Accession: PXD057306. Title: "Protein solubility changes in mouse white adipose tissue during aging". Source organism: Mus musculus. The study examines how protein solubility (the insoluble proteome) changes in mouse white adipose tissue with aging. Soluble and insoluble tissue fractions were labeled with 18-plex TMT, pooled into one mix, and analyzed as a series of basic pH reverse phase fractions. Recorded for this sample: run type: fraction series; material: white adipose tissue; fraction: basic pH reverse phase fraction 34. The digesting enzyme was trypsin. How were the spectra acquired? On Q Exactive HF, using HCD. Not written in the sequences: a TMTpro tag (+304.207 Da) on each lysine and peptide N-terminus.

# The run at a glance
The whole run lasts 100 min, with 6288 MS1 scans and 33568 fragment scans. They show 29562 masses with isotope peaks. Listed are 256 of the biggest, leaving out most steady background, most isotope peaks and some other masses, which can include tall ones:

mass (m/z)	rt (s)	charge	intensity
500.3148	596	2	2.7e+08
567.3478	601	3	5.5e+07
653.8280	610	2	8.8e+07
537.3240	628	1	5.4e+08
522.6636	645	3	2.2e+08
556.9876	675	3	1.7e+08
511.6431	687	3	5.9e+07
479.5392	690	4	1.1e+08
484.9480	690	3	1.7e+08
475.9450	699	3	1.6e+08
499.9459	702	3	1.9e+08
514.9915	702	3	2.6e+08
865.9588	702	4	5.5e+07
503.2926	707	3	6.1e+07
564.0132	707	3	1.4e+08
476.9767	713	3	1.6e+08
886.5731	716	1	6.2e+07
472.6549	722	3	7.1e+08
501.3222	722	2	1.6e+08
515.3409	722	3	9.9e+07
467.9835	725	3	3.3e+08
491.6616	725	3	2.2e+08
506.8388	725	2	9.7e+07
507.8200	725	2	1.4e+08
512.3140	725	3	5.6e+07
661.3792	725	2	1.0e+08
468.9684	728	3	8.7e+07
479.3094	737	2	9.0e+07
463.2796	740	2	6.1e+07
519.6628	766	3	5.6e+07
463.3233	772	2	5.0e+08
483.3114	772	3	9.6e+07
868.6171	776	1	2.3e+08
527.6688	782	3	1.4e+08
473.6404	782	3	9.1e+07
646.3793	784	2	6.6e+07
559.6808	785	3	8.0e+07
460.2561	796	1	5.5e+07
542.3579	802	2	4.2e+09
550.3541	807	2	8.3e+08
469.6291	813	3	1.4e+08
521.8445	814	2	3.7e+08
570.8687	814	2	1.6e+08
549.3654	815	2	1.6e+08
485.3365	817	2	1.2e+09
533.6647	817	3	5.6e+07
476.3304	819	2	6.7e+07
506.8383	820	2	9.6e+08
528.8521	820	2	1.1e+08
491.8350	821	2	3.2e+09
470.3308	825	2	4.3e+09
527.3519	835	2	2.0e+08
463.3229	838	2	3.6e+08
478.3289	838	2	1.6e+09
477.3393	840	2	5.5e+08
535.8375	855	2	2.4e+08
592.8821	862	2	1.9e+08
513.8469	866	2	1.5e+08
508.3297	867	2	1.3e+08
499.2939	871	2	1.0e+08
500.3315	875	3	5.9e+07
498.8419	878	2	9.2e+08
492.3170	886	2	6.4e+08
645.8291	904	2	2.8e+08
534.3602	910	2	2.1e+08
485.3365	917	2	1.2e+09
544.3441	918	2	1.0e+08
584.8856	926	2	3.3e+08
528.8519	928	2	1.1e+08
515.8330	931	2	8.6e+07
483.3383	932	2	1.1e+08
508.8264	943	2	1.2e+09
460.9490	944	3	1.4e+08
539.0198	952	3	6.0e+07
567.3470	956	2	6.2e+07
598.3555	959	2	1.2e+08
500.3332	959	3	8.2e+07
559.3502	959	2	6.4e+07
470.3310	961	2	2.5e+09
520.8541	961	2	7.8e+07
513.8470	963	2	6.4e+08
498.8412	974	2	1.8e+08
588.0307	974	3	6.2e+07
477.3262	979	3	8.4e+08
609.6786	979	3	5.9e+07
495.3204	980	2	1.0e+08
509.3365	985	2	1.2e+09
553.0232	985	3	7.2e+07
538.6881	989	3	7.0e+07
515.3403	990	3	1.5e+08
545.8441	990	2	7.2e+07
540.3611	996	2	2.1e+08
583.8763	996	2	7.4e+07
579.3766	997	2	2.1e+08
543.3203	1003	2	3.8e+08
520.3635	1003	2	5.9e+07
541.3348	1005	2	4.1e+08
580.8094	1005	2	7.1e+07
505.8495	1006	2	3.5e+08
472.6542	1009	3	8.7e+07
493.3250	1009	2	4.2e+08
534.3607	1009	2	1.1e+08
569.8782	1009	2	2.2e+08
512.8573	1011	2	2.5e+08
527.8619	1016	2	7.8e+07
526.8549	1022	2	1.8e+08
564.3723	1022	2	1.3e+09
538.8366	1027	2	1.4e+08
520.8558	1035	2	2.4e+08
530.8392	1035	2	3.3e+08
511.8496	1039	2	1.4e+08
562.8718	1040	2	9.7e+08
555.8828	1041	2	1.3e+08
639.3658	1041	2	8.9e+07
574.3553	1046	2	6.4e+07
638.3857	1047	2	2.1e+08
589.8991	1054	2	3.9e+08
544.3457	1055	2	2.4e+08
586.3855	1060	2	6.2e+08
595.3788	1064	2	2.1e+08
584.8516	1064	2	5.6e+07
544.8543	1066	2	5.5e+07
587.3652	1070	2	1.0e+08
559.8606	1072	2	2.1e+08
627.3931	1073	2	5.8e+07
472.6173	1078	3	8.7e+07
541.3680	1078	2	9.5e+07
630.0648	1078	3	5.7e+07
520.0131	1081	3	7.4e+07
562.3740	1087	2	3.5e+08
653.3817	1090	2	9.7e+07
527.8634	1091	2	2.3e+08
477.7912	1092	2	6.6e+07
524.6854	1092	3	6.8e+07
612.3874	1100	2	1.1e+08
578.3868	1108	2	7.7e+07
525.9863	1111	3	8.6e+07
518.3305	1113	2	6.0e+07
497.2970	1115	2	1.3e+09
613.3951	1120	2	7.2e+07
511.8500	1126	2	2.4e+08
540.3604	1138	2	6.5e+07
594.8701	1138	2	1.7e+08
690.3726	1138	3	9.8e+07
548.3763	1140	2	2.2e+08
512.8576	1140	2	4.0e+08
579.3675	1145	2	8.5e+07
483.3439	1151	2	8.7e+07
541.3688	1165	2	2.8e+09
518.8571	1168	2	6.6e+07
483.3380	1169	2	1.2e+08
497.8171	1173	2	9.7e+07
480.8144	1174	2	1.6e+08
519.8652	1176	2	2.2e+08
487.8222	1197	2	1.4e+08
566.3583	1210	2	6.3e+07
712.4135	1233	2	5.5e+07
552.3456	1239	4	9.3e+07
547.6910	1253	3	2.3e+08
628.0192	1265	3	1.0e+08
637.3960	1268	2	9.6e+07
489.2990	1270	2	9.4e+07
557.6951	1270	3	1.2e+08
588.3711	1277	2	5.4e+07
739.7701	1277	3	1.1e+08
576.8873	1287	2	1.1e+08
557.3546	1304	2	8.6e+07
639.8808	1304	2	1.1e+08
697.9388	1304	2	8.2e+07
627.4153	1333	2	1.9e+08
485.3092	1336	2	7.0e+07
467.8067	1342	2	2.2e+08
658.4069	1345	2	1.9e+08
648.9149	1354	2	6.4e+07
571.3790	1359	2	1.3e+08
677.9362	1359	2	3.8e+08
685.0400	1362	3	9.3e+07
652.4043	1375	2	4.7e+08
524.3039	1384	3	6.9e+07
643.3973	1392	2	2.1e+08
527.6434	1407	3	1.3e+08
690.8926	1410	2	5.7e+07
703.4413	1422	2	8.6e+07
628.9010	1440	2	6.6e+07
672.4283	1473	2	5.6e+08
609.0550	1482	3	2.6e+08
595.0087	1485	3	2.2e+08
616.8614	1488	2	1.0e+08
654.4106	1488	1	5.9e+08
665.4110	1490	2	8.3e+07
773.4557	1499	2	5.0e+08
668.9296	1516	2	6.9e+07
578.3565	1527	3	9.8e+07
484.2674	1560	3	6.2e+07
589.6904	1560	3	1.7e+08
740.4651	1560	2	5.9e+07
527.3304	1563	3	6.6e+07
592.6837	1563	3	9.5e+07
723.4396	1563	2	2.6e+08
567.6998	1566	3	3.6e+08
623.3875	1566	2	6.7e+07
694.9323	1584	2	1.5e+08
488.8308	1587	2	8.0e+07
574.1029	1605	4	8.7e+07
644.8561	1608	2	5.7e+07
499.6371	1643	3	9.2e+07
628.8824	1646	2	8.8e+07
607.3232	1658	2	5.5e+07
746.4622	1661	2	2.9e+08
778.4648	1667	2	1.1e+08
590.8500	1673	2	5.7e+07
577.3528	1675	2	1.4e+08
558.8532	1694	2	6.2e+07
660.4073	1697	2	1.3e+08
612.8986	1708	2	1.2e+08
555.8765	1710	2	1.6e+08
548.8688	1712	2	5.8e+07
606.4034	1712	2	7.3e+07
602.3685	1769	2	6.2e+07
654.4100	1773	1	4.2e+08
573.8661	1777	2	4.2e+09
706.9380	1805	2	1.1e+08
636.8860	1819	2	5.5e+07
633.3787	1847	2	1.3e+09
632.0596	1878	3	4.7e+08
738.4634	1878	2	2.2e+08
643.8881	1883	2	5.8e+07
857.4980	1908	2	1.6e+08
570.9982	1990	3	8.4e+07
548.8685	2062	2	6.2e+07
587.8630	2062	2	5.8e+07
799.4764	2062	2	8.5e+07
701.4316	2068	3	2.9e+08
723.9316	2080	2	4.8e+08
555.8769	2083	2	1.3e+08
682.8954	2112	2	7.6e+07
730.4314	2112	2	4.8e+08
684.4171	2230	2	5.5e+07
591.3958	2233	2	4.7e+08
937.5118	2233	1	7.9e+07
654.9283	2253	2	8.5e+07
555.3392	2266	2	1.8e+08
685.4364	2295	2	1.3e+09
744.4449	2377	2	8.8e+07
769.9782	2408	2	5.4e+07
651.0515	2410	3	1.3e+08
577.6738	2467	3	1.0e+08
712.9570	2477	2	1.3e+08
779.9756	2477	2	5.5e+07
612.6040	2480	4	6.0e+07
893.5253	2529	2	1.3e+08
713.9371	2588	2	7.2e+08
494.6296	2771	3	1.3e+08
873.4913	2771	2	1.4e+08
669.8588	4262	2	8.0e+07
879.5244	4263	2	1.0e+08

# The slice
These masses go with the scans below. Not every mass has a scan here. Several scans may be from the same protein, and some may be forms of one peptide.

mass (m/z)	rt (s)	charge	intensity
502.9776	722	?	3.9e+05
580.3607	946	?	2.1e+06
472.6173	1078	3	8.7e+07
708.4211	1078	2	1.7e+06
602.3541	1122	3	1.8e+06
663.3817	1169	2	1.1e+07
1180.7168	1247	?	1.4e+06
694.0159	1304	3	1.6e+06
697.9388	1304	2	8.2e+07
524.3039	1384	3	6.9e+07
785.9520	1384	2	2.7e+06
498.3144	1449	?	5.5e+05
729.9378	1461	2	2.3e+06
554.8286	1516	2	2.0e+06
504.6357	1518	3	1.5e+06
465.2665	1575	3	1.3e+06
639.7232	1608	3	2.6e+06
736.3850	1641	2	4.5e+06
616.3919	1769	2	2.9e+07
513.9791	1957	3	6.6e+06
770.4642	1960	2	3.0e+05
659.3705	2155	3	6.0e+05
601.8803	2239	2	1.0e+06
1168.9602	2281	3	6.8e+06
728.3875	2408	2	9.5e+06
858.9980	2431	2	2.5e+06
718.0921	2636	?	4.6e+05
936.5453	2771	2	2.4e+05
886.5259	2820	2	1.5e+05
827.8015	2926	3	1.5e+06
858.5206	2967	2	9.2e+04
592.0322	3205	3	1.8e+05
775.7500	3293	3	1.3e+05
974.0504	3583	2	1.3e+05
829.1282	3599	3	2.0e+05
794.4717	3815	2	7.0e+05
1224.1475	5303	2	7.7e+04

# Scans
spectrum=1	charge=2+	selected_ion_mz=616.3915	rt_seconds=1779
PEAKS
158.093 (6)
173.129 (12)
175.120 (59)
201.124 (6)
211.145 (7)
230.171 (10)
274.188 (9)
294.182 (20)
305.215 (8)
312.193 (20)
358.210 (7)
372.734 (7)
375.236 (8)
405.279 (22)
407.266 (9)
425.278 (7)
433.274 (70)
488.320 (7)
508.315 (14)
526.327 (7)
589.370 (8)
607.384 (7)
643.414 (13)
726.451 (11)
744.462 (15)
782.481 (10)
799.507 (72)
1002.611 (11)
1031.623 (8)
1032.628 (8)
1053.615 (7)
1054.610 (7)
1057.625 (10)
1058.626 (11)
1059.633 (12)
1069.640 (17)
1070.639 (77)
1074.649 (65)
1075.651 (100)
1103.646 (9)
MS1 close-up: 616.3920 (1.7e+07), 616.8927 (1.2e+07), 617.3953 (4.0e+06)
Likeliest peptide: QPLTITVR (very strong)
What each peak is: 175.120 [y1]; 274.188 [y2]; 375.236 [y3]; 488.320 [y4]; 589.370 [y5]; 799.507 [y7]; 433.274 [b1]; 643.414 [b3]; 744.462 [b4]; 158.093 [y1-NH3]; 358.210 [y3-NH3]; 782.481 [y7-NH3]; 726.451 [b4-H2O]; 405.279 [a1]; 607.384 [prec-H2O++]; 173.129 [internal TV-CO]; 201.124 [internal TV]; 211.145 [internal PL]; 294.182 [internal PLT-H2O]; 312.193 [internal PLT]; 425.278 [internal PLTI]; 526.327 [internal PLTIT]; 305.215 [whole tag]

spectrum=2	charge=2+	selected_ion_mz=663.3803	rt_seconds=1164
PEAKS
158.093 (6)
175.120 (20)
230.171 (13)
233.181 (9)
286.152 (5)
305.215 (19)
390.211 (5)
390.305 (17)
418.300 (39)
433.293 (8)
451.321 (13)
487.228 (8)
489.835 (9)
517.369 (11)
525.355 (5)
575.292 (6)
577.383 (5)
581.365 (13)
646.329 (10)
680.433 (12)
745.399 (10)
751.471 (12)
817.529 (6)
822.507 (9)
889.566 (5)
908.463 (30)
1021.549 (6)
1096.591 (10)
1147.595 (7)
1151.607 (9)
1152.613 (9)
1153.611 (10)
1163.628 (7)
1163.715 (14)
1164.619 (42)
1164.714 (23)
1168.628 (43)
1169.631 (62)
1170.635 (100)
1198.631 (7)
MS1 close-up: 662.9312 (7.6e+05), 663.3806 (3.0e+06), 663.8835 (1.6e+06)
Likeliest peptide: IYVAANSGAR (very strong)
What each peak is: 175.120 [y1]; 390.211 [y4]; 575.292 [y6]; 646.329 [y7]; 745.399 [y8]; 908.463 [y9]; 418.300 [b1]; 581.365 [b2]; 680.433 [b3]; 751.471 [b4]; 822.507 [b5]; 158.093 [y1-NH3]; 286.152 [y3-NH3]; 487.228 [y5-NH3]; 390.305 [a1]; 305.215 [whole tag]

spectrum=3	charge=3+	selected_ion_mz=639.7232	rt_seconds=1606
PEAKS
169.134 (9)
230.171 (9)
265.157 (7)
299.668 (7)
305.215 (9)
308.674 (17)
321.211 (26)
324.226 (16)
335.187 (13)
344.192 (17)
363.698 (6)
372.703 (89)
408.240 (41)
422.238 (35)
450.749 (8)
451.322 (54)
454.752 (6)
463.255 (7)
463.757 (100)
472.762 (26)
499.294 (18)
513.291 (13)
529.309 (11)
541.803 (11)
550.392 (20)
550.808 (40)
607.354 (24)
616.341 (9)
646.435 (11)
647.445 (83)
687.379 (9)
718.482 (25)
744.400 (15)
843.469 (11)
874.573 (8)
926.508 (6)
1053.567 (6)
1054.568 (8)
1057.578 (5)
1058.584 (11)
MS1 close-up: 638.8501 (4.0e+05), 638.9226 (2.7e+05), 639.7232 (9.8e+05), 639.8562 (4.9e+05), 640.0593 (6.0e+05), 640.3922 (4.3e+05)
Likeliest peptide: SHSAGVTVGVAPVK (very strong)
What each peak is: 451.322 [y1]; 550.392 [y2]; 647.445 [y3]; 324.226 [y3++]; 718.482 [y4]; 874.573 [y6]; 529.309 [b2]; 265.157 [b2++]; 616.341 [b3]; 308.674 [b3++]; 687.379 [b4]; 344.192 [b4++]; 744.400 [b5]; 372.703 [b5++]; 843.469 [b6]; 422.238 [b6++]; 472.762 [b7++]; 550.808 [b9++]; 299.668 [b3-H2O++]; 335.187 [b4-H2O++]; 363.698 [b5-H2O++]; 926.508 [b7-H2O]; 463.757 [b7-H2O++]; 513.291 [b8-H2O++]; 541.803 [b9-H2O++]; 305.215 [whole tag]

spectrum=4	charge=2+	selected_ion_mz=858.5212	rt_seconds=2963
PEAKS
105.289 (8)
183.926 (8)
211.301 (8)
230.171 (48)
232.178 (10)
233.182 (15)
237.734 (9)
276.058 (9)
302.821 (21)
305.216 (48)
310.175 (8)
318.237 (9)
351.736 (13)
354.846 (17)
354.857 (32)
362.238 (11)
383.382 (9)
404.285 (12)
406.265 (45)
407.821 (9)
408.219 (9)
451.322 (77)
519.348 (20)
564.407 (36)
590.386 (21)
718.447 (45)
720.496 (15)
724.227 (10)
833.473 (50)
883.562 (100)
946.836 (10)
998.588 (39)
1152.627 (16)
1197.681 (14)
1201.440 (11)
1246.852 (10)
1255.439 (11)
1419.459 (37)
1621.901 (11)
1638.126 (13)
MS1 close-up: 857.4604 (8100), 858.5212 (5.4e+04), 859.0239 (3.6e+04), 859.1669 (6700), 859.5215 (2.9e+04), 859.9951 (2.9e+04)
Likeliest peptide: TIAQDYGVLK (very strong)
What each peak is: 451.322 [y1]; 564.407 [y2]; 720.496 [y4]; 883.562 [y5]; 998.588 [y6]; 1197.681 [y8]; 406.265 [b1]; 519.348 [b2]; 590.386 [b3]; 718.447 [b4]; 833.473 [b5]; 1152.627 [b8]; 305.216 [whole tag]

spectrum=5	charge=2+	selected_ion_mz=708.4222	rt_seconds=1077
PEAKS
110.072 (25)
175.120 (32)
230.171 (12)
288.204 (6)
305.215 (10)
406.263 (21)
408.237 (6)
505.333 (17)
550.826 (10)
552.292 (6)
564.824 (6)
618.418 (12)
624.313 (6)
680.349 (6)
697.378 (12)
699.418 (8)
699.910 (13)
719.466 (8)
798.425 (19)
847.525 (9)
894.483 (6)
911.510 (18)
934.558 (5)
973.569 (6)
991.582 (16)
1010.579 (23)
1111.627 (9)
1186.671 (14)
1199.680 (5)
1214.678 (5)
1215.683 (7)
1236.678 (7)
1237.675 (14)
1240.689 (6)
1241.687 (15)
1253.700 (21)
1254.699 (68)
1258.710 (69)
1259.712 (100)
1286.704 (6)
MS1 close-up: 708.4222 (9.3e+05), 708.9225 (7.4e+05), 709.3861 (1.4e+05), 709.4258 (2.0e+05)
Likeliest peptide: TVLTGASGHLR (very strong)
What each peak is: 175.120 [y1]; 288.204 [y2]; 697.378 [y7]; 798.425 [y8]; 911.510 [y9]; 1010.579 [y10]; 406.263 [b1]; 505.333 [b2]; 618.418 [b3]; 719.466 [b4]; 847.525 [b6]; 934.558 [b7]; 991.582 [b8]; 564.824 [b9++]; 408.237 [y3-NH3]; 552.292 [y5-NH3]; 680.349 [y7-NH3]; 894.483 [y9-NH3]; 973.569 [b8-H2O]; 699.418 [prec-H2O++]; 699.910 [prec-NH3++]; 110.072 [imm H]; 305.215 [whole tag]

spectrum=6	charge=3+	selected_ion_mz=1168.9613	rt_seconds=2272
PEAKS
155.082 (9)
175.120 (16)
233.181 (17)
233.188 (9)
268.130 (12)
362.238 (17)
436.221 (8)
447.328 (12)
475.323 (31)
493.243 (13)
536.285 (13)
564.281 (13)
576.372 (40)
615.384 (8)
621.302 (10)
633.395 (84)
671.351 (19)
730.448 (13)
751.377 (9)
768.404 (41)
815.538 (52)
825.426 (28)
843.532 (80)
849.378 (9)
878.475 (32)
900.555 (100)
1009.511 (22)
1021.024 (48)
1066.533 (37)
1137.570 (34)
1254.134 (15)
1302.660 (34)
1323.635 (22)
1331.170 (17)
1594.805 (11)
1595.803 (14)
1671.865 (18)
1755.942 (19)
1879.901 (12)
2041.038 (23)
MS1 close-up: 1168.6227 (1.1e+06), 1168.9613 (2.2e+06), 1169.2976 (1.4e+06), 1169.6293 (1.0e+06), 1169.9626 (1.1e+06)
Likeliest peptide: GLTGPIGPPGPAGANGEKGEVGPPGPSGSTGAR (strong)
What each peak is: 175.120 [y1]; 362.238 [b1]; 475.323 [b2]; 576.372 [b3]; 633.395 [b4]; 730.448 [b5]; 843.532 [b6]; 900.555 [b7]; 2041.038 [y19-NH3]; 1021.024 [y19-NH3++]; 615.384 [b4-H2O]; 447.328 [a2]; 815.538 [a6]; 155.082 [internal GP]; 436.221 [internal PPGPS]; 493.243 [internal PPGPSG]

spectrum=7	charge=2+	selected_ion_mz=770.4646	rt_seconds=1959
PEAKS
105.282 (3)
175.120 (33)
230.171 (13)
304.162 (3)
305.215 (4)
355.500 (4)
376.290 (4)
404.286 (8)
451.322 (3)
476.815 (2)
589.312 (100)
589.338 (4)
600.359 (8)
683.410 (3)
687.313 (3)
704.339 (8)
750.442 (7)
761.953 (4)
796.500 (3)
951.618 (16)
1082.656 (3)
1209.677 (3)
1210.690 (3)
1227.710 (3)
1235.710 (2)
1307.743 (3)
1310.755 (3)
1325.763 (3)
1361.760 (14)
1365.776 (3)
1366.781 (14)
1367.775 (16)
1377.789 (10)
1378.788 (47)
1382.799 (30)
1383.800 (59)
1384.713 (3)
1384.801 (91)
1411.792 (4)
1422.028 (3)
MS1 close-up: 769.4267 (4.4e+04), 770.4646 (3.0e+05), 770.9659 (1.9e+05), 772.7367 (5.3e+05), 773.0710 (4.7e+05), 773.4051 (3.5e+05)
Likeliest peptide: VKDWVER (strong)
What each peak is: 175.120 [y1]; 304.162 [y2]; 589.312 [y4]; 704.339 [y5]; 404.286 [b1]; 951.618 [b3]; 683.410 [b6++]; 687.313 [y5-NH3]; 376.290 [a1]; 761.953 [prec-NH3++]; 305.215 [whole tag]

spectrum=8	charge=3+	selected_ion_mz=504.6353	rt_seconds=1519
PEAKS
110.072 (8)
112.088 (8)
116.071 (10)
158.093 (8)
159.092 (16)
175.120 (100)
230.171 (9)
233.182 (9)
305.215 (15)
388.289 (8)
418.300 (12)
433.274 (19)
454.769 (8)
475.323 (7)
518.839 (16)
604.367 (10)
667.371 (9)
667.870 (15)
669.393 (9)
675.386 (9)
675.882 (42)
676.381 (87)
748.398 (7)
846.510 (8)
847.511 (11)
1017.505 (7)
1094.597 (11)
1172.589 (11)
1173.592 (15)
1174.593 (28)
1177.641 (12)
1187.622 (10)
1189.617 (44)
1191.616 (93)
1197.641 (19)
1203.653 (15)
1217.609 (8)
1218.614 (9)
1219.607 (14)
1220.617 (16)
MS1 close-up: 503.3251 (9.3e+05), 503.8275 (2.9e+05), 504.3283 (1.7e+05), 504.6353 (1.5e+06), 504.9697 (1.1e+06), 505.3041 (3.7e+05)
Likeliest peptide: IGEKWDR (strong)
What each peak is: 175.120 [y1]; 454.769 [y4++]; 1094.597 [y6]; 418.300 [b1]; 475.323 [b2]; 604.367 [b3]; 518.839 [b4++]; 669.393 [b6++]; 158.093 [y1-NH3]; 112.088 [imm R-NH3]; 159.092 [imm W]; 305.215 [whole tag]

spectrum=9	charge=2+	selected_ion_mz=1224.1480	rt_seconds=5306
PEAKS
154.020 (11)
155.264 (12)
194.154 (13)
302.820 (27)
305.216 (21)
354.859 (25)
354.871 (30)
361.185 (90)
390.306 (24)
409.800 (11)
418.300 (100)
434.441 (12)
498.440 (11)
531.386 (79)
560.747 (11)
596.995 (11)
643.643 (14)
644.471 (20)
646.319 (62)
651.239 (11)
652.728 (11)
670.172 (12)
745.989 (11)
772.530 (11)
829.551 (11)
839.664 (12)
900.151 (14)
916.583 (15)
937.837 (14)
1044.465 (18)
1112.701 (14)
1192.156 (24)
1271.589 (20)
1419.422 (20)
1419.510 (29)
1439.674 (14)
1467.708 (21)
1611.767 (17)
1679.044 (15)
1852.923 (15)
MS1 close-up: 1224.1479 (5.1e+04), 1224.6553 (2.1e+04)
Likeliest peptide: IILQGSPVVQM(+15.99)AEDAVDGER (strong)
What each peak is: 361.185 [y3]; 646.319 [y6]; 418.300 [b1]; 531.386 [b2]; 644.471 [b3]; 772.530 [b4]; 829.551 [b5]; 916.583 [b6]; 1112.701 [b8]; 1044.465 [y10-CH4SO]; 1271.589 [y12-CH4SO]; 1467.708 [y14-CH4SO]; 1611.767 [y16-CH4SO]; 1852.923 [y18-CH4SO]; 390.306 [a1]; 1192.156 [prec-CH4SO++]; 305.216 [whole tag]

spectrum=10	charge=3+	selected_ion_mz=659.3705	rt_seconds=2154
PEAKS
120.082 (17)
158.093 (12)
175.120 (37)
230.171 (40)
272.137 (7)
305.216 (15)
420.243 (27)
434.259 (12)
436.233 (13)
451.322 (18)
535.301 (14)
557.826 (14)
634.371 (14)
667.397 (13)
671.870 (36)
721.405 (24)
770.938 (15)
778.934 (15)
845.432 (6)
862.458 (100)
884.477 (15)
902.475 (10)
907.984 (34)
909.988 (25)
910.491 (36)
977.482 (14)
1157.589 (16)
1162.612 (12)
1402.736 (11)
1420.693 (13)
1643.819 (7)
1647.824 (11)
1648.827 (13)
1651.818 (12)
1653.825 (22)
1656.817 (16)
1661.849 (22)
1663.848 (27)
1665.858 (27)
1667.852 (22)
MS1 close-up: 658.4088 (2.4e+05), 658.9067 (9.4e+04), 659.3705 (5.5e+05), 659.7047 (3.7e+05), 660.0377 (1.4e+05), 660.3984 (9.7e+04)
Likeliest peptide: DFKDNNVVFNR (very strong)
What each peak is: 175.120 [y1]; 436.233 [y3]; 535.301 [y4]; 634.371 [y5]; 862.458 [y7]; 977.482 [y8]; 778.934 [y10++]; 420.243 [b1]; 557.826 [b4++]; 671.870 [b6++]; 721.405 [b7++]; 770.938 [b8++]; 158.093 [y1-NH3]; 272.137 [y2-NH3]; 845.432 [y7-NH3]; 120.082 [imm F]; 305.216 [whole tag]

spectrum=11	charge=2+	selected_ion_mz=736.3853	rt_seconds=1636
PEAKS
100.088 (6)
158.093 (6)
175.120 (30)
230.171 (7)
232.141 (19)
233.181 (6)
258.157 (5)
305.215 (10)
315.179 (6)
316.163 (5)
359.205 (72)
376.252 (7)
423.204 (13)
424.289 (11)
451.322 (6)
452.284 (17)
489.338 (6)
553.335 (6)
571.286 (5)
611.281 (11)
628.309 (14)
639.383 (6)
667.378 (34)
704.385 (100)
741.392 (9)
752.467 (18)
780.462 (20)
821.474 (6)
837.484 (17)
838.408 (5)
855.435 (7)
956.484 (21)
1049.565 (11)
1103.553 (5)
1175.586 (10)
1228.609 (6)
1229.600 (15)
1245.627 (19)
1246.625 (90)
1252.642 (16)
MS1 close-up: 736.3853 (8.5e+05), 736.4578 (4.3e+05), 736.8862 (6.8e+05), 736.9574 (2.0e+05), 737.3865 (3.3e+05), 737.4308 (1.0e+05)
Likeliest peptide: FTNIGPDTM(+15.99)R (very strong)
What each peak is: 175.120 [y1]; 423.204 [y3]; 452.284 [b1]; 553.335 [b2]; 667.378 [b3]; 780.462 [b4]; 837.484 [b5]; 1049.565 [b7]; 158.093 [y1-NH3]; 258.157 [y2-CH4SO]; 359.205 [y3-CH4SO]; 571.286 [y5-CH4SO]; 628.309 [y6-CH4SO]; 741.392 [y7-CH4SO]; 855.435 [y8-CH4SO]; 956.484 [y9-CH4SO]; 424.289 [a1]; 639.383 [a3]; 752.467 [a4]; 704.385 [prec-CH4SO++]; 305.215 [whole tag]

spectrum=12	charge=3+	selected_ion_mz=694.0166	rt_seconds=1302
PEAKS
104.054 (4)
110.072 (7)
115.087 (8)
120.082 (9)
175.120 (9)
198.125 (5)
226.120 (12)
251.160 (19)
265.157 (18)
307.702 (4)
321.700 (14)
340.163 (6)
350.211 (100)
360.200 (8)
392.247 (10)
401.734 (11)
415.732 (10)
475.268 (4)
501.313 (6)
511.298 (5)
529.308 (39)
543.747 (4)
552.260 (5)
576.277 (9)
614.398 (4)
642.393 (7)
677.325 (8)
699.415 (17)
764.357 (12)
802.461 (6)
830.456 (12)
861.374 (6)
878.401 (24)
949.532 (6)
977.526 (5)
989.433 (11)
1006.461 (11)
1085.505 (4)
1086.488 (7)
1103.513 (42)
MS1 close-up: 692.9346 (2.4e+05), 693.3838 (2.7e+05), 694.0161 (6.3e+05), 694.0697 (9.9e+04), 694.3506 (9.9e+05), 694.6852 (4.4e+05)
Likeliest peptide: SHLGMFPQNSTSEANR (very strong)
What each peak is: 175.120 [y1]; 360.200 [y3]; 576.277 [y5]; 677.325 [y6]; 764.357 [y7]; 878.401 [y8]; 1006.461 [y9]; 1103.513 [y10]; 552.260 [y10++]; 392.247 [b1]; 529.308 [b2]; 265.157 [b2++]; 642.393 [b3]; 321.700 [b3++]; 699.415 [b4]; 350.211 [b4++]; 830.456 [b5]; 415.732 [b5++]; 977.526 [b6]; 861.374 [y8-NH3]; 989.433 [y9-NH3]; 1085.505 [y10-H2O]; 1086.488 [y10-NH3]; 543.747 [y10-NH3++]; 511.298 [b2-H2O]; 501.313 [a2]; 614.398 [a3]; 802.461 [a5]; 949.532 [a6]; 198.125 [internal PQ-CO]; 226.120 [internal PQ]; 340.163 [internal PQN]; 104.054 [imm M]; 110.072 [imm H]; 120.082 [imm F]

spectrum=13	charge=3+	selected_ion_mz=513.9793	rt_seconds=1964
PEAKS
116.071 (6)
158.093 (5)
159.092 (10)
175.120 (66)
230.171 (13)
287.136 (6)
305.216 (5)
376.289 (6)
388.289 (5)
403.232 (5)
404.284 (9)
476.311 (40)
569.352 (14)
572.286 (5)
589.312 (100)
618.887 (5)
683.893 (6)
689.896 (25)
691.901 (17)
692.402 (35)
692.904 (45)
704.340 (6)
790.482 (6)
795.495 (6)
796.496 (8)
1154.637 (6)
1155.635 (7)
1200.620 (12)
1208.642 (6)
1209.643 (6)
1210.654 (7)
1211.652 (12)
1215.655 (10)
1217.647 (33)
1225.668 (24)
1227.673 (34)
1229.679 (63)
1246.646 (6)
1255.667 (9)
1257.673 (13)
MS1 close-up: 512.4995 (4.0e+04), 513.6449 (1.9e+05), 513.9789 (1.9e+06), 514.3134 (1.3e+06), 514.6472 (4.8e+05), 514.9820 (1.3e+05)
The same neutral mass as scan 7, at another charge and at about the same time. Recurring here: scan 7's b1, y1, y4 and y5.
Likeliest peptide: VKDWVER (very strong)
What each peak is: 175.120 [y1]; 403.232 [y3]; 589.312 [y4]; 704.340 [y5]; 404.284 [b1]; 476.311 [b3++]; 569.352 [b4++]; 618.887 [b5++]; 158.093 [y1-NH3]; 287.136 [y2-NH3]; 572.286 [y4-NH3]; 376.289 [a1]; 159.092 [imm W]; 305.216 [whole tag]

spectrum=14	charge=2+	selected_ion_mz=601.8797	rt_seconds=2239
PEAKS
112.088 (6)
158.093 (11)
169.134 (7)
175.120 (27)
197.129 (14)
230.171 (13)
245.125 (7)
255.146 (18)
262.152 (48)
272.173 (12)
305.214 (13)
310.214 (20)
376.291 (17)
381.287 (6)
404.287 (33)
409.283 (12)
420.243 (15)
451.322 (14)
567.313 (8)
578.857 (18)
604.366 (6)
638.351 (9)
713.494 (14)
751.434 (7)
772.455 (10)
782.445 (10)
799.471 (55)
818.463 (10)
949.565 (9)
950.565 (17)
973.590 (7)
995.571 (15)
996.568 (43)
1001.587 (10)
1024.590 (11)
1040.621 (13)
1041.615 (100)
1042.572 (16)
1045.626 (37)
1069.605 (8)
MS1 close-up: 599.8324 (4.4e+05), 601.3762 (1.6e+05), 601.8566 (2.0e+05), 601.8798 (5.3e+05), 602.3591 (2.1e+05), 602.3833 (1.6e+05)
Likeliest peptide: VPVLVESR (very strong)
What each peak is: 175.120 [y1]; 262.152 [y2]; 799.471 [y7]; 404.287 [b1]; 713.494 [b4]; 158.093 [y1-NH3]; 245.125 [y2-NH3]; 782.445 [y7-NH3]; 376.291 [a1]; 310.214 [internal PVL]; 409.283 [internal PVLV]; 112.088 [imm R-NH3]; 305.214 [whole tag]

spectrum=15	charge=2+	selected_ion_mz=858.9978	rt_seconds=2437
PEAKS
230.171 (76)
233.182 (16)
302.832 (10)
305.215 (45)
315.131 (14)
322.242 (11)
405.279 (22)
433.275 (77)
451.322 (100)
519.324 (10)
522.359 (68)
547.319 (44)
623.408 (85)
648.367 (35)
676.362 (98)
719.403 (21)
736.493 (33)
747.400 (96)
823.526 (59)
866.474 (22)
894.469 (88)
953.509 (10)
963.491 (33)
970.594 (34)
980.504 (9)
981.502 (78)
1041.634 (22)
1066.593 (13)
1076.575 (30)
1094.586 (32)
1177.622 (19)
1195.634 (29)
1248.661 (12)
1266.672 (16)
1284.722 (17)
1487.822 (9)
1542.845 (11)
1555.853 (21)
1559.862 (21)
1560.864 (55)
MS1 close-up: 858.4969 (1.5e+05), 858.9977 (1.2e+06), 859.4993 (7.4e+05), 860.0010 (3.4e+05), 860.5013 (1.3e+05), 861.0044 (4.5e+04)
Likeliest peptide: QNEAFSLTAK (very strong)
What each peak is: 451.322 [y1]; 522.359 [y2]; 623.408 [y3]; 736.493 [y4]; 823.526 [y5]; 970.594 [y6]; 1041.634 [y7]; 1284.722 [y9]; 433.275 [b1]; 547.319 [b2]; 676.362 [b3]; 747.400 [b4]; 894.469 [b5]; 981.502 [b6]; 1094.586 [b7]; 1195.634 [b8]; 1266.672 [b9]; 963.491 [b6-H2O]; 1076.575 [b7-H2O]; 1177.622 [b8-H2O]; 1248.661 [b9-H2O]; 405.279 [a1]; 519.324 [a2]; 648.367 [a3]; 719.403 [a4]; 866.474 [a5]; 953.509 [a6]; 1066.593 [a7]; 315.131 [internal NEA]; 305.215 [whole tag]

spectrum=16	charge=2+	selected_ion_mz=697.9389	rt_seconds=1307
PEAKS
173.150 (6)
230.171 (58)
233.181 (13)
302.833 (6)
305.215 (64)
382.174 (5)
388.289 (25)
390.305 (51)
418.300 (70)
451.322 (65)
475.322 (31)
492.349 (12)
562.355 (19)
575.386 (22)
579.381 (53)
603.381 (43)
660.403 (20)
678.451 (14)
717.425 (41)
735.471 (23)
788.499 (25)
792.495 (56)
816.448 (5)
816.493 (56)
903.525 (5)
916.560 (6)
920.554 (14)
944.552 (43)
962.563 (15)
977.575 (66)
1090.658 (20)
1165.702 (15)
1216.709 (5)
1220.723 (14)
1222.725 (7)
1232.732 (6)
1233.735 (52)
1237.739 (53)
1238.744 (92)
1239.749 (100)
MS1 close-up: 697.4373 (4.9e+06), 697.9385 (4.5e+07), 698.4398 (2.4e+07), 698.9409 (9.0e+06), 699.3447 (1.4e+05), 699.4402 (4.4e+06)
Likeliest peptide: LGQGGVQK (very strong)
What each peak is: 451.322 [y1]; 579.381 [y2]; 678.451 [y3]; 735.471 [y4]; 792.495 [y5]; 920.554 [y6]; 977.575 [y7]; 418.300 [b1]; 475.322 [b2]; 603.381 [b3]; 660.403 [b4]; 717.425 [b5]; 816.493 [b6]; 944.552 [b7]; 562.355 [y2-NH3]; 903.525 [y6-NH3]; 390.305 [a1]; 575.386 [a3]; 788.499 [a6]; 916.560 [a7]; 305.215 [whole tag]

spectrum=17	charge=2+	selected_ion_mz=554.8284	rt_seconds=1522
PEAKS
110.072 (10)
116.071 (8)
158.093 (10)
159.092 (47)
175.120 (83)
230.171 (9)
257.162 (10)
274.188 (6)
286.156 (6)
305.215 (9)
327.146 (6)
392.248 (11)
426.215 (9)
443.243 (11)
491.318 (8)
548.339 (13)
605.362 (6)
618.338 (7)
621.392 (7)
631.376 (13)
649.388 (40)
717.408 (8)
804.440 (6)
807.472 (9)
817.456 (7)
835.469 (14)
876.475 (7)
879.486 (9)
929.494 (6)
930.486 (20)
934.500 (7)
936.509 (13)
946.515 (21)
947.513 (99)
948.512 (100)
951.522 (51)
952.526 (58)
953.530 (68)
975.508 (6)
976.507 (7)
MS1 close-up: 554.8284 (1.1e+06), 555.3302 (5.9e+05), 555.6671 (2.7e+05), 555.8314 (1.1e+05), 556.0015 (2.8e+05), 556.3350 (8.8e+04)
Likeliest peptide: SVGTWVR (very strong)
What each peak is: 175.120 [y1]; 274.188 [y2]; 618.338 [y5]; 717.408 [y6]; 392.248 [b1]; 491.318 [b2]; 548.339 [b3]; 649.388 [b4]; 835.469 [b5]; 158.093 [y1-NH3]; 257.162 [y2-NH3]; 443.243 [y3-NH3]; 631.376 [b4-H2O]; 817.456 [b5-H2O]; 621.392 [a4]; 807.472 [a5]; 159.092 [imm W]; 305.215 [whole tag]

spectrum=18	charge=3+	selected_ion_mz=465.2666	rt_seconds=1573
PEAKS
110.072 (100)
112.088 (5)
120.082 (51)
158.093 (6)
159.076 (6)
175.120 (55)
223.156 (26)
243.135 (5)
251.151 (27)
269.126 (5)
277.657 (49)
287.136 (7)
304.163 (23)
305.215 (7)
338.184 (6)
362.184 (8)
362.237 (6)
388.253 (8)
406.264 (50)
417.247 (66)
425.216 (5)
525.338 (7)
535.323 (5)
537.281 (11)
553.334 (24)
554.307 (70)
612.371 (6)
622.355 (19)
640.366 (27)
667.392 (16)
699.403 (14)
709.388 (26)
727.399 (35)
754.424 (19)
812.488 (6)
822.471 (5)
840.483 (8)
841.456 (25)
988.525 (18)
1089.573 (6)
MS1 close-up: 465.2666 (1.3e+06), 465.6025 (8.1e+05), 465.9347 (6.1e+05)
Likeliest peptide: TFSSLHIER (very strong)
What each peak is: 175.120 [y1]; 304.163 [y2]; 417.247 [y3]; 554.307 [y4]; 277.657 [y4++]; 667.392 [y5]; 754.424 [y6]; 841.456 [y7]; 988.525 [y8]; 406.264 [b1]; 553.334 [b2]; 640.366 [b3]; 727.399 [b4]; 840.483 [b5]; 158.093 [y1-NH3]; 287.136 [y2-NH3]; 537.281 [y4-NH3]; 535.323 [b2-H2O]; 622.355 [b3-H2O]; 709.388 [b4-H2O]; 822.471 [b5-H2O]; 525.338 [a2]; 612.371 [a3]; 699.403 [a4]; 812.488 [a5]; 223.156 [internal LH-CO]; 243.135 [internal IE]; 251.151 [internal LH]; 338.184 [internal SLH]; 425.216 [internal SSLH]; 110.072 [imm H]; 112.088 [imm R-NH3]; 120.082 [imm F]; 305.215 [whole tag]

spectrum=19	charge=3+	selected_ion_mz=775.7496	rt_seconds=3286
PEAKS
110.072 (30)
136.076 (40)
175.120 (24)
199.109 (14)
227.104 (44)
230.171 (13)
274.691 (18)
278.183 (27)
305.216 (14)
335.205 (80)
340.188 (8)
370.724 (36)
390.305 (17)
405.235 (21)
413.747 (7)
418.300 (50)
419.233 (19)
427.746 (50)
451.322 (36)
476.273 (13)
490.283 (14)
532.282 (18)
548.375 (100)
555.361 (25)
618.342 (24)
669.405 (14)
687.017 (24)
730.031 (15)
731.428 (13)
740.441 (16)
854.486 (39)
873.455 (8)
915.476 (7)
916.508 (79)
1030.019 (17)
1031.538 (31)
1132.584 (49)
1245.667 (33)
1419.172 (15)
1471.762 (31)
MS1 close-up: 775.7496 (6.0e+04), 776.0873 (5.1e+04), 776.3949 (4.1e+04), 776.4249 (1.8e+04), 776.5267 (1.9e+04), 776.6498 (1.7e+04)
Likeliest peptide: IHNANPELTDGQIQAMLR (very strong)
What each peak is: 175.120 [y1]; 490.283 [y4]; 618.342 [y5]; 731.428 [y6]; 916.508 [y8]; 1031.538 [y9]; 1132.584 [y10]; 1245.667 [y11]; 1471.762 [y13]; 418.300 [b1]; 555.361 [b2]; 278.183 [b2++]; 669.405 [b3]; 335.205 [b3++]; 740.441 [b4]; 370.724 [b4++]; 854.486 [b5]; 427.746 [b5++]; 476.273 [b6++]; 419.233 [b5-NH3++]; 532.282 [b7-NH3++]; 390.305 [a1]; 199.109 [internal PE-CO]; 227.104 [internal PE]; 340.188 [internal PEL]; 110.072 [imm H]; 305.216 [whole tag]

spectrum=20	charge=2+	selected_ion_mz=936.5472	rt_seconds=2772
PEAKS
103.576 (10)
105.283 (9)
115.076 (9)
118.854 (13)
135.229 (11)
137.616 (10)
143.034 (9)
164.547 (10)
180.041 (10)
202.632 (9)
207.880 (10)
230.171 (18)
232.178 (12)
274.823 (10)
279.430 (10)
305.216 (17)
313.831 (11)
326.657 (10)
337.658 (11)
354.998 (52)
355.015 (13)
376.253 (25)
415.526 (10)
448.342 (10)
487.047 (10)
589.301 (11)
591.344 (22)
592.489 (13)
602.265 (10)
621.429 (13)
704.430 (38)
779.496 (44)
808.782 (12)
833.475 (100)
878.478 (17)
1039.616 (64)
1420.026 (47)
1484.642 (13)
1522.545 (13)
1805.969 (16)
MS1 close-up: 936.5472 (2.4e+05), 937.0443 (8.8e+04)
Likeliest peptide: AQSLEPYGTGLK (very strong)
What each peak is: 621.429 [y3]; 779.496 [y5]; 1039.616 [y7]; 376.253 [b1]; 591.344 [b3]; 704.430 [b4]; 833.475 [b5]; 589.301 [internal PYGTGL]; 305.216 [whole tag]

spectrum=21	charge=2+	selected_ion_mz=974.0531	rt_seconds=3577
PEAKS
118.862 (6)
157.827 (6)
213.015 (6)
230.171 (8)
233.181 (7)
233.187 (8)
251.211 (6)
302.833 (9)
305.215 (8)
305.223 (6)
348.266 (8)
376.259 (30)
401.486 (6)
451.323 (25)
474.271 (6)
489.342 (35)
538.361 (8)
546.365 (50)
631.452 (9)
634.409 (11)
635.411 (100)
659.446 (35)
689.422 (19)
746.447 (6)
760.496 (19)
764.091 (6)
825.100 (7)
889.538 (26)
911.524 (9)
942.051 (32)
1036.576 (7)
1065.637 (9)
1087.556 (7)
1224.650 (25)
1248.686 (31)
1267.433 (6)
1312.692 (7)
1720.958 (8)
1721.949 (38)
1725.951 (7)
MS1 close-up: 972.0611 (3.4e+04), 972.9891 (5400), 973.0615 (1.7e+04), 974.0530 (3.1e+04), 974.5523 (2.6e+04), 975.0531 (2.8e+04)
Likeliest peptide: ALGITEM(+15.99)FEPSK (strong)
What each peak is: 451.323 [y1]; 538.361 [y2]; 635.411 [y3]; 911.524 [y5]; 376.259 [b1]; 489.342 [b2]; 546.365 [b3]; 659.446 [b4]; 760.496 [b5]; 889.538 [b6]; 1036.576 [b7]; 1312.692 [b9]; 746.447 [y4-H2O]; 1224.650 [y8-CH4SO]; 1248.686 [b9-CH4SO]; 631.452 [a4]; 942.051 [prec-CH4SO++]; 305.215 [whole tag]

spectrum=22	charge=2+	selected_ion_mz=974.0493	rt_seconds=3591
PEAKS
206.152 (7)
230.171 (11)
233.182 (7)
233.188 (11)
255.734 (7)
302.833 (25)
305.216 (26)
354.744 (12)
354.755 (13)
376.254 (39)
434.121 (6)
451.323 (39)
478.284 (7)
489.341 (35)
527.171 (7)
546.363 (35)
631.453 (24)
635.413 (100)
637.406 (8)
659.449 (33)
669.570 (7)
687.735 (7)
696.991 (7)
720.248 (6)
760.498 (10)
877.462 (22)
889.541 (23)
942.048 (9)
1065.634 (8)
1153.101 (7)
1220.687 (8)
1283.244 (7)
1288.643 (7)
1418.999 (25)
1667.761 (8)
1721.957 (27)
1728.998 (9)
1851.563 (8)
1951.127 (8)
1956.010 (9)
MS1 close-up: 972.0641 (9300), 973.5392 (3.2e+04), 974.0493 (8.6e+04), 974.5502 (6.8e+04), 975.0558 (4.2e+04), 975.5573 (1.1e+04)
Same precursor as scan 21 and at about the same time. Recurring here: that scan's b1, b2, b3, b4, b5, b6, y1 and y3.
Likeliest peptide: ALGITEM(+15.99)FEPSK (very strong)
What each peak is: 451.323 [y1]; 635.413 [y3]; 1288.643 [y8]; 376.254 [b1]; 489.341 [b2]; 546.363 [b3]; 659.449 [b4]; 760.498 [b5]; 889.541 [b6]; 631.453 [a4]; 942.048 [prec-CH4SO++]; 305.216 [whole tag]

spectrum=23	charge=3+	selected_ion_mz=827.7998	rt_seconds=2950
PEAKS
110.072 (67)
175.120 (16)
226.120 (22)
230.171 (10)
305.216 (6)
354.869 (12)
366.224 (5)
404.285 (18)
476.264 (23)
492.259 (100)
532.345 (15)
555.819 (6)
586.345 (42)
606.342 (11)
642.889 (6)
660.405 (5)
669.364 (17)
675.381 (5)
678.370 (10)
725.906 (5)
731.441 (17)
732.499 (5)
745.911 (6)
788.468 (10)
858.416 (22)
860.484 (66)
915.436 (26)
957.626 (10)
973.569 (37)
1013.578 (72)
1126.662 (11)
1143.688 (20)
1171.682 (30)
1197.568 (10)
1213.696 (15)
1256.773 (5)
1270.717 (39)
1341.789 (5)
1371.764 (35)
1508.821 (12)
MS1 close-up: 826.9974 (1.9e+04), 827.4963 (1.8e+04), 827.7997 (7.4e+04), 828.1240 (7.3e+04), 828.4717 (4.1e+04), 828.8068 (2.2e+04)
Likeliest peptide: VQQAELHTGSLPQIQSTALR (very strong)
What each peak is: 175.120 [y1]; 675.381 [y6]; 788.468 [y7]; 1013.578 [y9]; 1126.662 [y10]; 1213.696 [y11]; 1270.717 [y12]; 1371.764 [y13]; 1508.821 [y14]; 404.285 [b1]; 532.345 [b2]; 660.405 [b3]; 731.441 [b4]; 860.484 [b5]; 973.569 [b6]; 555.819 [b7++]; 606.342 [b8++]; 678.370 [b10++]; 745.911 [y14-H2O++]; 669.364 [b10-H2O++]; 725.906 [b11-H2O++]; 226.120 [internal PQ]; 110.072 [imm H]; 305.216 [whole tag]

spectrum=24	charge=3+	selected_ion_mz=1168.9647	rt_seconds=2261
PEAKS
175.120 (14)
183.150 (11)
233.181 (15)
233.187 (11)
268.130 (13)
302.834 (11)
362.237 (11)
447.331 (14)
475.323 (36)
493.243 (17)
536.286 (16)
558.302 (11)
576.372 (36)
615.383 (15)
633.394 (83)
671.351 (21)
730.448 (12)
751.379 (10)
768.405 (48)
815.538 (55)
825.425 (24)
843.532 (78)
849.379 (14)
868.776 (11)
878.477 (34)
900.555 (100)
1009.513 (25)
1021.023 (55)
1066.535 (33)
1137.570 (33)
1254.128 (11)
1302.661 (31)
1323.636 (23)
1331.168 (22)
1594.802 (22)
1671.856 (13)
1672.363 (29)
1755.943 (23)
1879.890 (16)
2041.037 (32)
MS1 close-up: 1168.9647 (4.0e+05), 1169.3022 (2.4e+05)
The same precursor as scan 6 and at about the same time. The peaks in common include scan 6's b1, b2, b3, b4, b5, b6, b7 and y1.
Likeliest peptide: GLTGPIGPPGPAGANGEKGEVGPPGPSGSTGAR (strong)
What each peak is: 175.120 [y1]; 362.237 [b1]; 475.323 [b2]; 576.372 [b3]; 633.394 [b4]; 730.448 [b5]; 843.532 [b6]; 900.555 [b7]; 2041.037 [y19-NH3]; 1021.023 [y19-NH3++]; 615.383 [b4-H2O]; 447.331 [a2]; 815.538 [a6]; 493.243 [internal PPGPSG]

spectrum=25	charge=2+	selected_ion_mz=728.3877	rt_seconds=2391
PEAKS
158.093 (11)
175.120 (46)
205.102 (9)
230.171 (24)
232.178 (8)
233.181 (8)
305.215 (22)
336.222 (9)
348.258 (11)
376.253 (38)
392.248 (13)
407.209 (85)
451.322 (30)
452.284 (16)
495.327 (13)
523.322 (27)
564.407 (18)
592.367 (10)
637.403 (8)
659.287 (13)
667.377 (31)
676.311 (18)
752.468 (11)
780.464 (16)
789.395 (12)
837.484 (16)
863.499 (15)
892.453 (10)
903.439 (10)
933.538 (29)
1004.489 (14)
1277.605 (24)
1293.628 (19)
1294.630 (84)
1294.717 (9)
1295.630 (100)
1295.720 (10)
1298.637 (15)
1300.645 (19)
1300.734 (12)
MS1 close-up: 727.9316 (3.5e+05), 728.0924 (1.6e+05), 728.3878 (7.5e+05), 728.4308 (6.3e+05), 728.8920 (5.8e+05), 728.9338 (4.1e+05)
Against scan 11, this peptide measures about 16.00 Da lighter. The peaks in common include scan 11's b1, b3, b4, b5 and y1. Moved by the same mass: that scan's y3 to 407.209.
Likeliest peptide: FTNIGPDTMR (very strong)
What each peak is: 175.120 [y1]; 407.209 [y3]; 676.311 [y6]; 789.395 [y7]; 903.439 [y8]; 1004.489 [y9]; 452.284 [b1]; 667.377 [b3]; 780.464 [b4]; 837.484 [b5]; 158.093 [y1-NH3]; 659.287 [y6-NH3]; 752.468 [a4]; 305.215 [whole tag]

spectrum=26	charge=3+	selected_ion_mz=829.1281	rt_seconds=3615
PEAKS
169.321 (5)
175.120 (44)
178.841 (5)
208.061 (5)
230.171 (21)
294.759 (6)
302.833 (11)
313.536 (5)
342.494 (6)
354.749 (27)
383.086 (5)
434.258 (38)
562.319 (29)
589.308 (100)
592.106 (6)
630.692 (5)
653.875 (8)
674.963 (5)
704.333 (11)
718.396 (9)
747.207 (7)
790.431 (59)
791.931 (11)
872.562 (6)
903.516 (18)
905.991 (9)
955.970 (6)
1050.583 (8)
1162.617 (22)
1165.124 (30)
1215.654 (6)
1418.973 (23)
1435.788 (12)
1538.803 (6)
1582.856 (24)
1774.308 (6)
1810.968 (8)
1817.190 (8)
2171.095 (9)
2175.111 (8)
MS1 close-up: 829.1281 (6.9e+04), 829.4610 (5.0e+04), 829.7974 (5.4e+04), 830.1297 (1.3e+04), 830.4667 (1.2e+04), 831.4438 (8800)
Likeliest peptide: EQIDIFEGIKDSQAQR (very strong)
What each peak is: 175.120 [y1]; 589.308 [y5]; 704.333 [y6]; 653.875 [y9++]; 1435.788 [y10]; 718.396 [y10++]; 1582.856 [y11]; 791.931 [y11++]; 1810.968 [y13]; 905.991 [y13++]; 434.258 [b1]; 562.319 [b2]; 790.431 [b4]; 903.516 [b5]; 1050.583 [b6]

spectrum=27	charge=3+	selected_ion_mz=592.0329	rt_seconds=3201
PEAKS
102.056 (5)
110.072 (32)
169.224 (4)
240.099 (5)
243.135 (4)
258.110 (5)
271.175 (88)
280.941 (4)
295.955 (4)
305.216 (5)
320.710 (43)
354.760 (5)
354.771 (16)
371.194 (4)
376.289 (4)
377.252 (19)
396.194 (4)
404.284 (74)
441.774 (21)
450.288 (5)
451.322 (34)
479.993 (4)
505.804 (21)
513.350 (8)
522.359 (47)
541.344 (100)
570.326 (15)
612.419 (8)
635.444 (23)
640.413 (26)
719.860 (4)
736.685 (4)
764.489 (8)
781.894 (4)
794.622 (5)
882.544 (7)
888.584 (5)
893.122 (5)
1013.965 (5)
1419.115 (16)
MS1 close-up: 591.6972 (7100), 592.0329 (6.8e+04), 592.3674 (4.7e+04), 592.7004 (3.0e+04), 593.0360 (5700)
Likeliest peptide: VHVLEQELAK (very strong)
What each peak is: 451.322 [y1]; 522.359 [y2]; 635.444 [y3]; 764.489 [y4]; 404.284 [b1]; 541.344 [b2]; 271.175 [b2++]; 640.413 [b3]; 320.710 [b3++]; 377.252 [b4++]; 882.544 [b5]; 441.774 [b5++]; 505.804 [b6++]; 570.326 [b7++]; 376.289 [a1]; 513.350 [a2]; 612.419 [a3]; 240.099 [internal EQ-H2O]; 243.135 [internal LE]; 258.110 [internal EQ]; 371.194 [internal LEQ]; 102.056 [imm E]; 110.072 [imm H]; 305.216 [whole tag]

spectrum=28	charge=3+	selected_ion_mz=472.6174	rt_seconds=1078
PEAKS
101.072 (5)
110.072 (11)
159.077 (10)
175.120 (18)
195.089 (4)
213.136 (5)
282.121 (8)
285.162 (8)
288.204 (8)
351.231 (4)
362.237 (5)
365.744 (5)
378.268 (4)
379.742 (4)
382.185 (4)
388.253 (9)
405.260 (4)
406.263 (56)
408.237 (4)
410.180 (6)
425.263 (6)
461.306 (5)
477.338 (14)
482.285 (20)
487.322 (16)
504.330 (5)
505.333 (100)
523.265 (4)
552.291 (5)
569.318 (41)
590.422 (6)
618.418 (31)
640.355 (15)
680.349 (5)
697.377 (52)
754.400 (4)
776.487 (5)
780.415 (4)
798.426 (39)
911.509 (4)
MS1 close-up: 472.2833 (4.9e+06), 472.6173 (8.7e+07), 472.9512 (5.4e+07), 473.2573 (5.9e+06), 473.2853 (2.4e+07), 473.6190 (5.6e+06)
Same neutral mass as scan 5, at another charge and at about the same time. The peaks in common include scan 5's b1, b2, b3, y1, y2, y7, y8 and y9.
Likeliest peptide: TVLTGASGHLR (very strong)
What each peak is: 175.120 [y1]; 288.204 [y2]; 425.263 [y3]; 213.136 [y3++]; 482.285 [y4]; 569.318 [y5]; 285.162 [y5++]; 640.355 [y6]; 697.377 [y7]; 798.426 [y8]; 911.509 [y9]; 406.263 [b1]; 505.333 [b2]; 618.418 [b3]; 776.487 [b5]; 408.237 [y3-NH3]; 552.291 [y5-NH3]; 680.349 [y7-NH3]; 780.415 [y8-H2O]; 487.322 [b2-H2O]; 378.268 [a1]; 477.338 [a2]; 590.422 [a3]; 159.077 [internal TG]; 195.089 [internal GH]; 282.121 [internal SGH]; 110.072 [imm H]

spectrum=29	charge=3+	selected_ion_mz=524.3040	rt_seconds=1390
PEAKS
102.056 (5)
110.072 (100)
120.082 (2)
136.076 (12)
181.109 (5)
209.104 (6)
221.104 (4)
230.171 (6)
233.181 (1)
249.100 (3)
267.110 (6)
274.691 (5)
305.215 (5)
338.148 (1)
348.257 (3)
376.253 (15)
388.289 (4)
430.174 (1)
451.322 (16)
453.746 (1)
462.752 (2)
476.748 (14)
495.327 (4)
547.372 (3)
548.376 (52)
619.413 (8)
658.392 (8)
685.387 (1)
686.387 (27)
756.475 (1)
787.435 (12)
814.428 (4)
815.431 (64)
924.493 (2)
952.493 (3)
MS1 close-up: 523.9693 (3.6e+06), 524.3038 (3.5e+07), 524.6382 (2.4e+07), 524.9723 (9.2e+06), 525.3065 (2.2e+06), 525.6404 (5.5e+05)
Likeliest peptide: AFYEHAPK (very strong)
What each peak is: 451.322 [y1]; 548.376 [y2]; 274.691 [y2++]; 619.413 [y3]; 756.475 [y4]; 376.253 [b1]; 686.387 [b3]; 815.431 [b4]; 952.493 [b5]; 476.748 [b5++]; 348.257 [a1]; 495.327 [a2]; 658.392 [a3]; 787.435 [a4]; 924.493 [a5]; 181.109 [internal HA-CO]; 209.104 [internal HA]; 249.100 [internal EH-H2O]; 267.110 [internal EH]; 338.148 [internal EHA]; 430.174 [internal YEH]; 102.056 [imm E]; 110.072 [imm H]; 120.082 [imm F]; 136.076 [imm Y]; 305.215 [whole tag]

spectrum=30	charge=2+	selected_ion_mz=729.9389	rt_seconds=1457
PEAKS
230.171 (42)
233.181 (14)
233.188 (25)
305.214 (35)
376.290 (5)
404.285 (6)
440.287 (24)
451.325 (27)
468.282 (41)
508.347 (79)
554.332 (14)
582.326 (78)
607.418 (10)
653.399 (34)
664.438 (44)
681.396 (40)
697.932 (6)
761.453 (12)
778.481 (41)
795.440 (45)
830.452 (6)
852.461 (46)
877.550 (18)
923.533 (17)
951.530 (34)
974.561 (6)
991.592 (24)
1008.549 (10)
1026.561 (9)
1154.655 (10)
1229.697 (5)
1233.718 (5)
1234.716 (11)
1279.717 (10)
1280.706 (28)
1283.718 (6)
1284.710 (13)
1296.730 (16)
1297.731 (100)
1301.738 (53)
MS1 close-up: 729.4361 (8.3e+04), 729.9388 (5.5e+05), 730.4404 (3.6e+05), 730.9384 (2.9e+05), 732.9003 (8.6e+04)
Likeliest peptide: YNVNGVGK (very strong)
What each peak is: 451.325 [y1]; 508.347 [y2]; 607.418 [y3]; 664.438 [y4]; 778.481 [y5]; 877.550 [y6]; 991.592 [y7]; 468.282 [b1]; 582.326 [b2]; 681.396 [b3]; 795.440 [b4]; 852.461 [b5]; 951.530 [b6]; 1008.549 [b7]; 761.453 [y5-NH3]; 974.561 [y7-NH3]; 440.287 [a1]; 554.332 [a2]; 653.399 [a3]; 923.533 [a6]

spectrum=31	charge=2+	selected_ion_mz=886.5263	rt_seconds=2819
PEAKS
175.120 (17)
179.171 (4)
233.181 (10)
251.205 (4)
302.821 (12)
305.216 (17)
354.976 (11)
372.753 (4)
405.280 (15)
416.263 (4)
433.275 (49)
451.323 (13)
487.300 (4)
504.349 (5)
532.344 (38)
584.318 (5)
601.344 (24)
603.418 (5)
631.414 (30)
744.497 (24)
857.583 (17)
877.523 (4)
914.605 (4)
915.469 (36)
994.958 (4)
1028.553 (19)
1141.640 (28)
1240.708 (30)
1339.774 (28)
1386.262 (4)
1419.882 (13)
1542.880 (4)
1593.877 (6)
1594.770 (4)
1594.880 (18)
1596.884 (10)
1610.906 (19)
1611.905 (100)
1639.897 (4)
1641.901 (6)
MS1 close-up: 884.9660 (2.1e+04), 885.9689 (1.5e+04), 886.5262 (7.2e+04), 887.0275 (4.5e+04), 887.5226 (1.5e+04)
Likeliest peptide: QVVLLGQENAQLR (very strong)
What each peak is: 175.120 [y1]; 416.263 [y3]; 487.300 [y4]; 601.344 [y5]; 915.469 [y8]; 1028.553 [y9]; 1141.640 [y10]; 1240.708 [y11]; 1339.774 [y12]; 433.275 [b1]; 532.344 [b2]; 631.414 [b3]; 744.497 [b4]; 857.583 [b5]; 914.605 [b6]; 584.318 [y5-NH3]; 405.280 [a1]; 504.349 [a2]; 603.418 [a3]; 877.523 [prec-H2O++]; 305.216 [whole tag]

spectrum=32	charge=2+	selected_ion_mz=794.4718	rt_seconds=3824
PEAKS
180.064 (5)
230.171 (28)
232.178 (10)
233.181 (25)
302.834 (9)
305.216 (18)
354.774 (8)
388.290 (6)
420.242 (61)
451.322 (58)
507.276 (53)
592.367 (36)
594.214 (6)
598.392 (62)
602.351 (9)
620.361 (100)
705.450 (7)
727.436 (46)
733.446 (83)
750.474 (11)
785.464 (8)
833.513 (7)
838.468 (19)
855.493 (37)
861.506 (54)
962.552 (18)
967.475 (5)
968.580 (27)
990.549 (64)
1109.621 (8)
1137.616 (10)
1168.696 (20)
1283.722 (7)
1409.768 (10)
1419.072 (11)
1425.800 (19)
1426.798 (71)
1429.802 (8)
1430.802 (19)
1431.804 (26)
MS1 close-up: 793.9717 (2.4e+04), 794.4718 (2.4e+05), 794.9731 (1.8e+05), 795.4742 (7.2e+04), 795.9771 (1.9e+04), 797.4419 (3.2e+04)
Likeliest peptide: DSLLQEFK (very strong)
What each peak is: 451.322 [y1]; 598.392 [y2]; 727.436 [y3]; 855.493 [y4]; 968.580 [y5]; 1168.696 [y7]; 420.242 [b1]; 507.276 [b2]; 620.361 [b3]; 733.446 [b4]; 861.506 [b5]; 990.549 [b6]; 1137.616 [b7]; 838.468 [y4-NH3]; 602.351 [b3-H2O]; 592.367 [a3]; 705.450 [a4]; 833.513 [a5]; 962.552 [a6]; 1109.621 [a7]; 785.464 [prec-H2O++]; 305.216 [whole tag]

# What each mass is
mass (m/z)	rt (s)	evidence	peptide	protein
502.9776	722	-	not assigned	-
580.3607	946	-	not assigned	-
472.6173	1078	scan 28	TVLTGASGHLR	C3
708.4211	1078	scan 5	TVLTGASGHLR	C3
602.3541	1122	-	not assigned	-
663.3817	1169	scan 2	IYVAANSGAR	Acaca
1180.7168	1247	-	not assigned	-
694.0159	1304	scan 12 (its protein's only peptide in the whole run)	SHLGMFPQNSTSEANR	Ptrh2 (rests on one peptide)
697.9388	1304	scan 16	LGQGGVQK	C3
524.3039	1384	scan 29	AFYEHAPK	C3
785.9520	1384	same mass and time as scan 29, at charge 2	AFYEHAPK	C3
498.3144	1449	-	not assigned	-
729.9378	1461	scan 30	YNVNGVGK	Serpine2
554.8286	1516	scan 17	SVGTWVR	Kank2
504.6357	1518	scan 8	IGEKWDR	Fn1
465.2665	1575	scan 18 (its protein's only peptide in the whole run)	TFSSLHIER	Alg5 (rests on one peptide)
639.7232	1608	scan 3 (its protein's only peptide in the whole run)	SHSAGVTVGVAPVK	C8a (rests on one peptide)
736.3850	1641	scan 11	FTNIGPDTM(+15.99)R	Fn1
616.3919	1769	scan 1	QPLTITVR	C3
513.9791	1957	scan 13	VKDWVER	Acaca
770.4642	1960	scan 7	VKDWVER	Acaca
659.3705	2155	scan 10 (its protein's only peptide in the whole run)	DFKDNNVVFNR	Timm44 (rests on one peptide)
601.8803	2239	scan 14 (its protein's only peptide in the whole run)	VPVLVESR	Qsox1 (rests on one peptide)
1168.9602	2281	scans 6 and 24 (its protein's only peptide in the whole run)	GLTGPIGPPGPAGANGEKGEVGPPGPSGSTGAR	Col2a1 (rests on one peptide)
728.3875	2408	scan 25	FTNIGPDTMR	Fn1
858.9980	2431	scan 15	QNEAFSLTAK	C3
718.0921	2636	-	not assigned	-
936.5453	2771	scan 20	AQSLEPYGTGLK	Kank2
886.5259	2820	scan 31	QVVLLGQENAQLR	Crocc2
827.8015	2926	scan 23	VQQAELHTGSLPQIQSTALR	Acaca
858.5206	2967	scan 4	TIAQDYGVLK	Prdx1
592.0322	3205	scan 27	VHVLEQELAK	Crocc2
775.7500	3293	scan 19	IHNANPELTDGQIQAMLR	Acaca
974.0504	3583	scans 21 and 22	ALGITEM(+15.99)FEPSK	Serpine2
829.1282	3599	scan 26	EQIDIFEGIKDSQAQR	Suclg2
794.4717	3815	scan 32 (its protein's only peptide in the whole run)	DSLLQEFK	Ambp (rests on one peptide)
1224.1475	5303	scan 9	IILQGSPVVQM(+15.99)AEDAVDGER	C3

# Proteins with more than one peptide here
- Scans 1, 5, 9, 15, 16, 28 and 29: 6 peptides of Complement C3 (C3, P01027). These scans cover residues 75-85, 209-216, 418-425, 952-959, 980-999 and 1326-1335 of its 1663 residues.
- Scans 2, 7, 13, 19 and 23: 4 peptides of Acetyl-CoA carboxylase 1 (Acaca, Q5SWU9). These scans cover residues 825-844, 877-883, 1713-1722 and 2231-2248 of its 2345 residues.
- Scans 8, 11 and 25: 2 peptides of Fibronectin (Fn1, P11276). These scans cover residues 1365-1374 and 2350-2356 of its 2477 residues.
- Scans 17 and 20: 2 peptides of KN motif and ankyrin repeat domain-containing protein 2 (Kank2, Q8BX02). These scans cover residues 268-274 and 356-367 of its 843 residues.
- Scans 21, 22 and 30: 2 peptides of Glia-derived nexin (Serpine2, Q07235). These scans cover residues 83-90 and 310-321 of its 397 residues.
- Scans 27 and 31: 2 peptides of Ciliary rootlet coiled-coil protein 2 (Crocc2, F6XLV1). These scans cover residues 726-738 and 1302-1311 of its 1638 residues.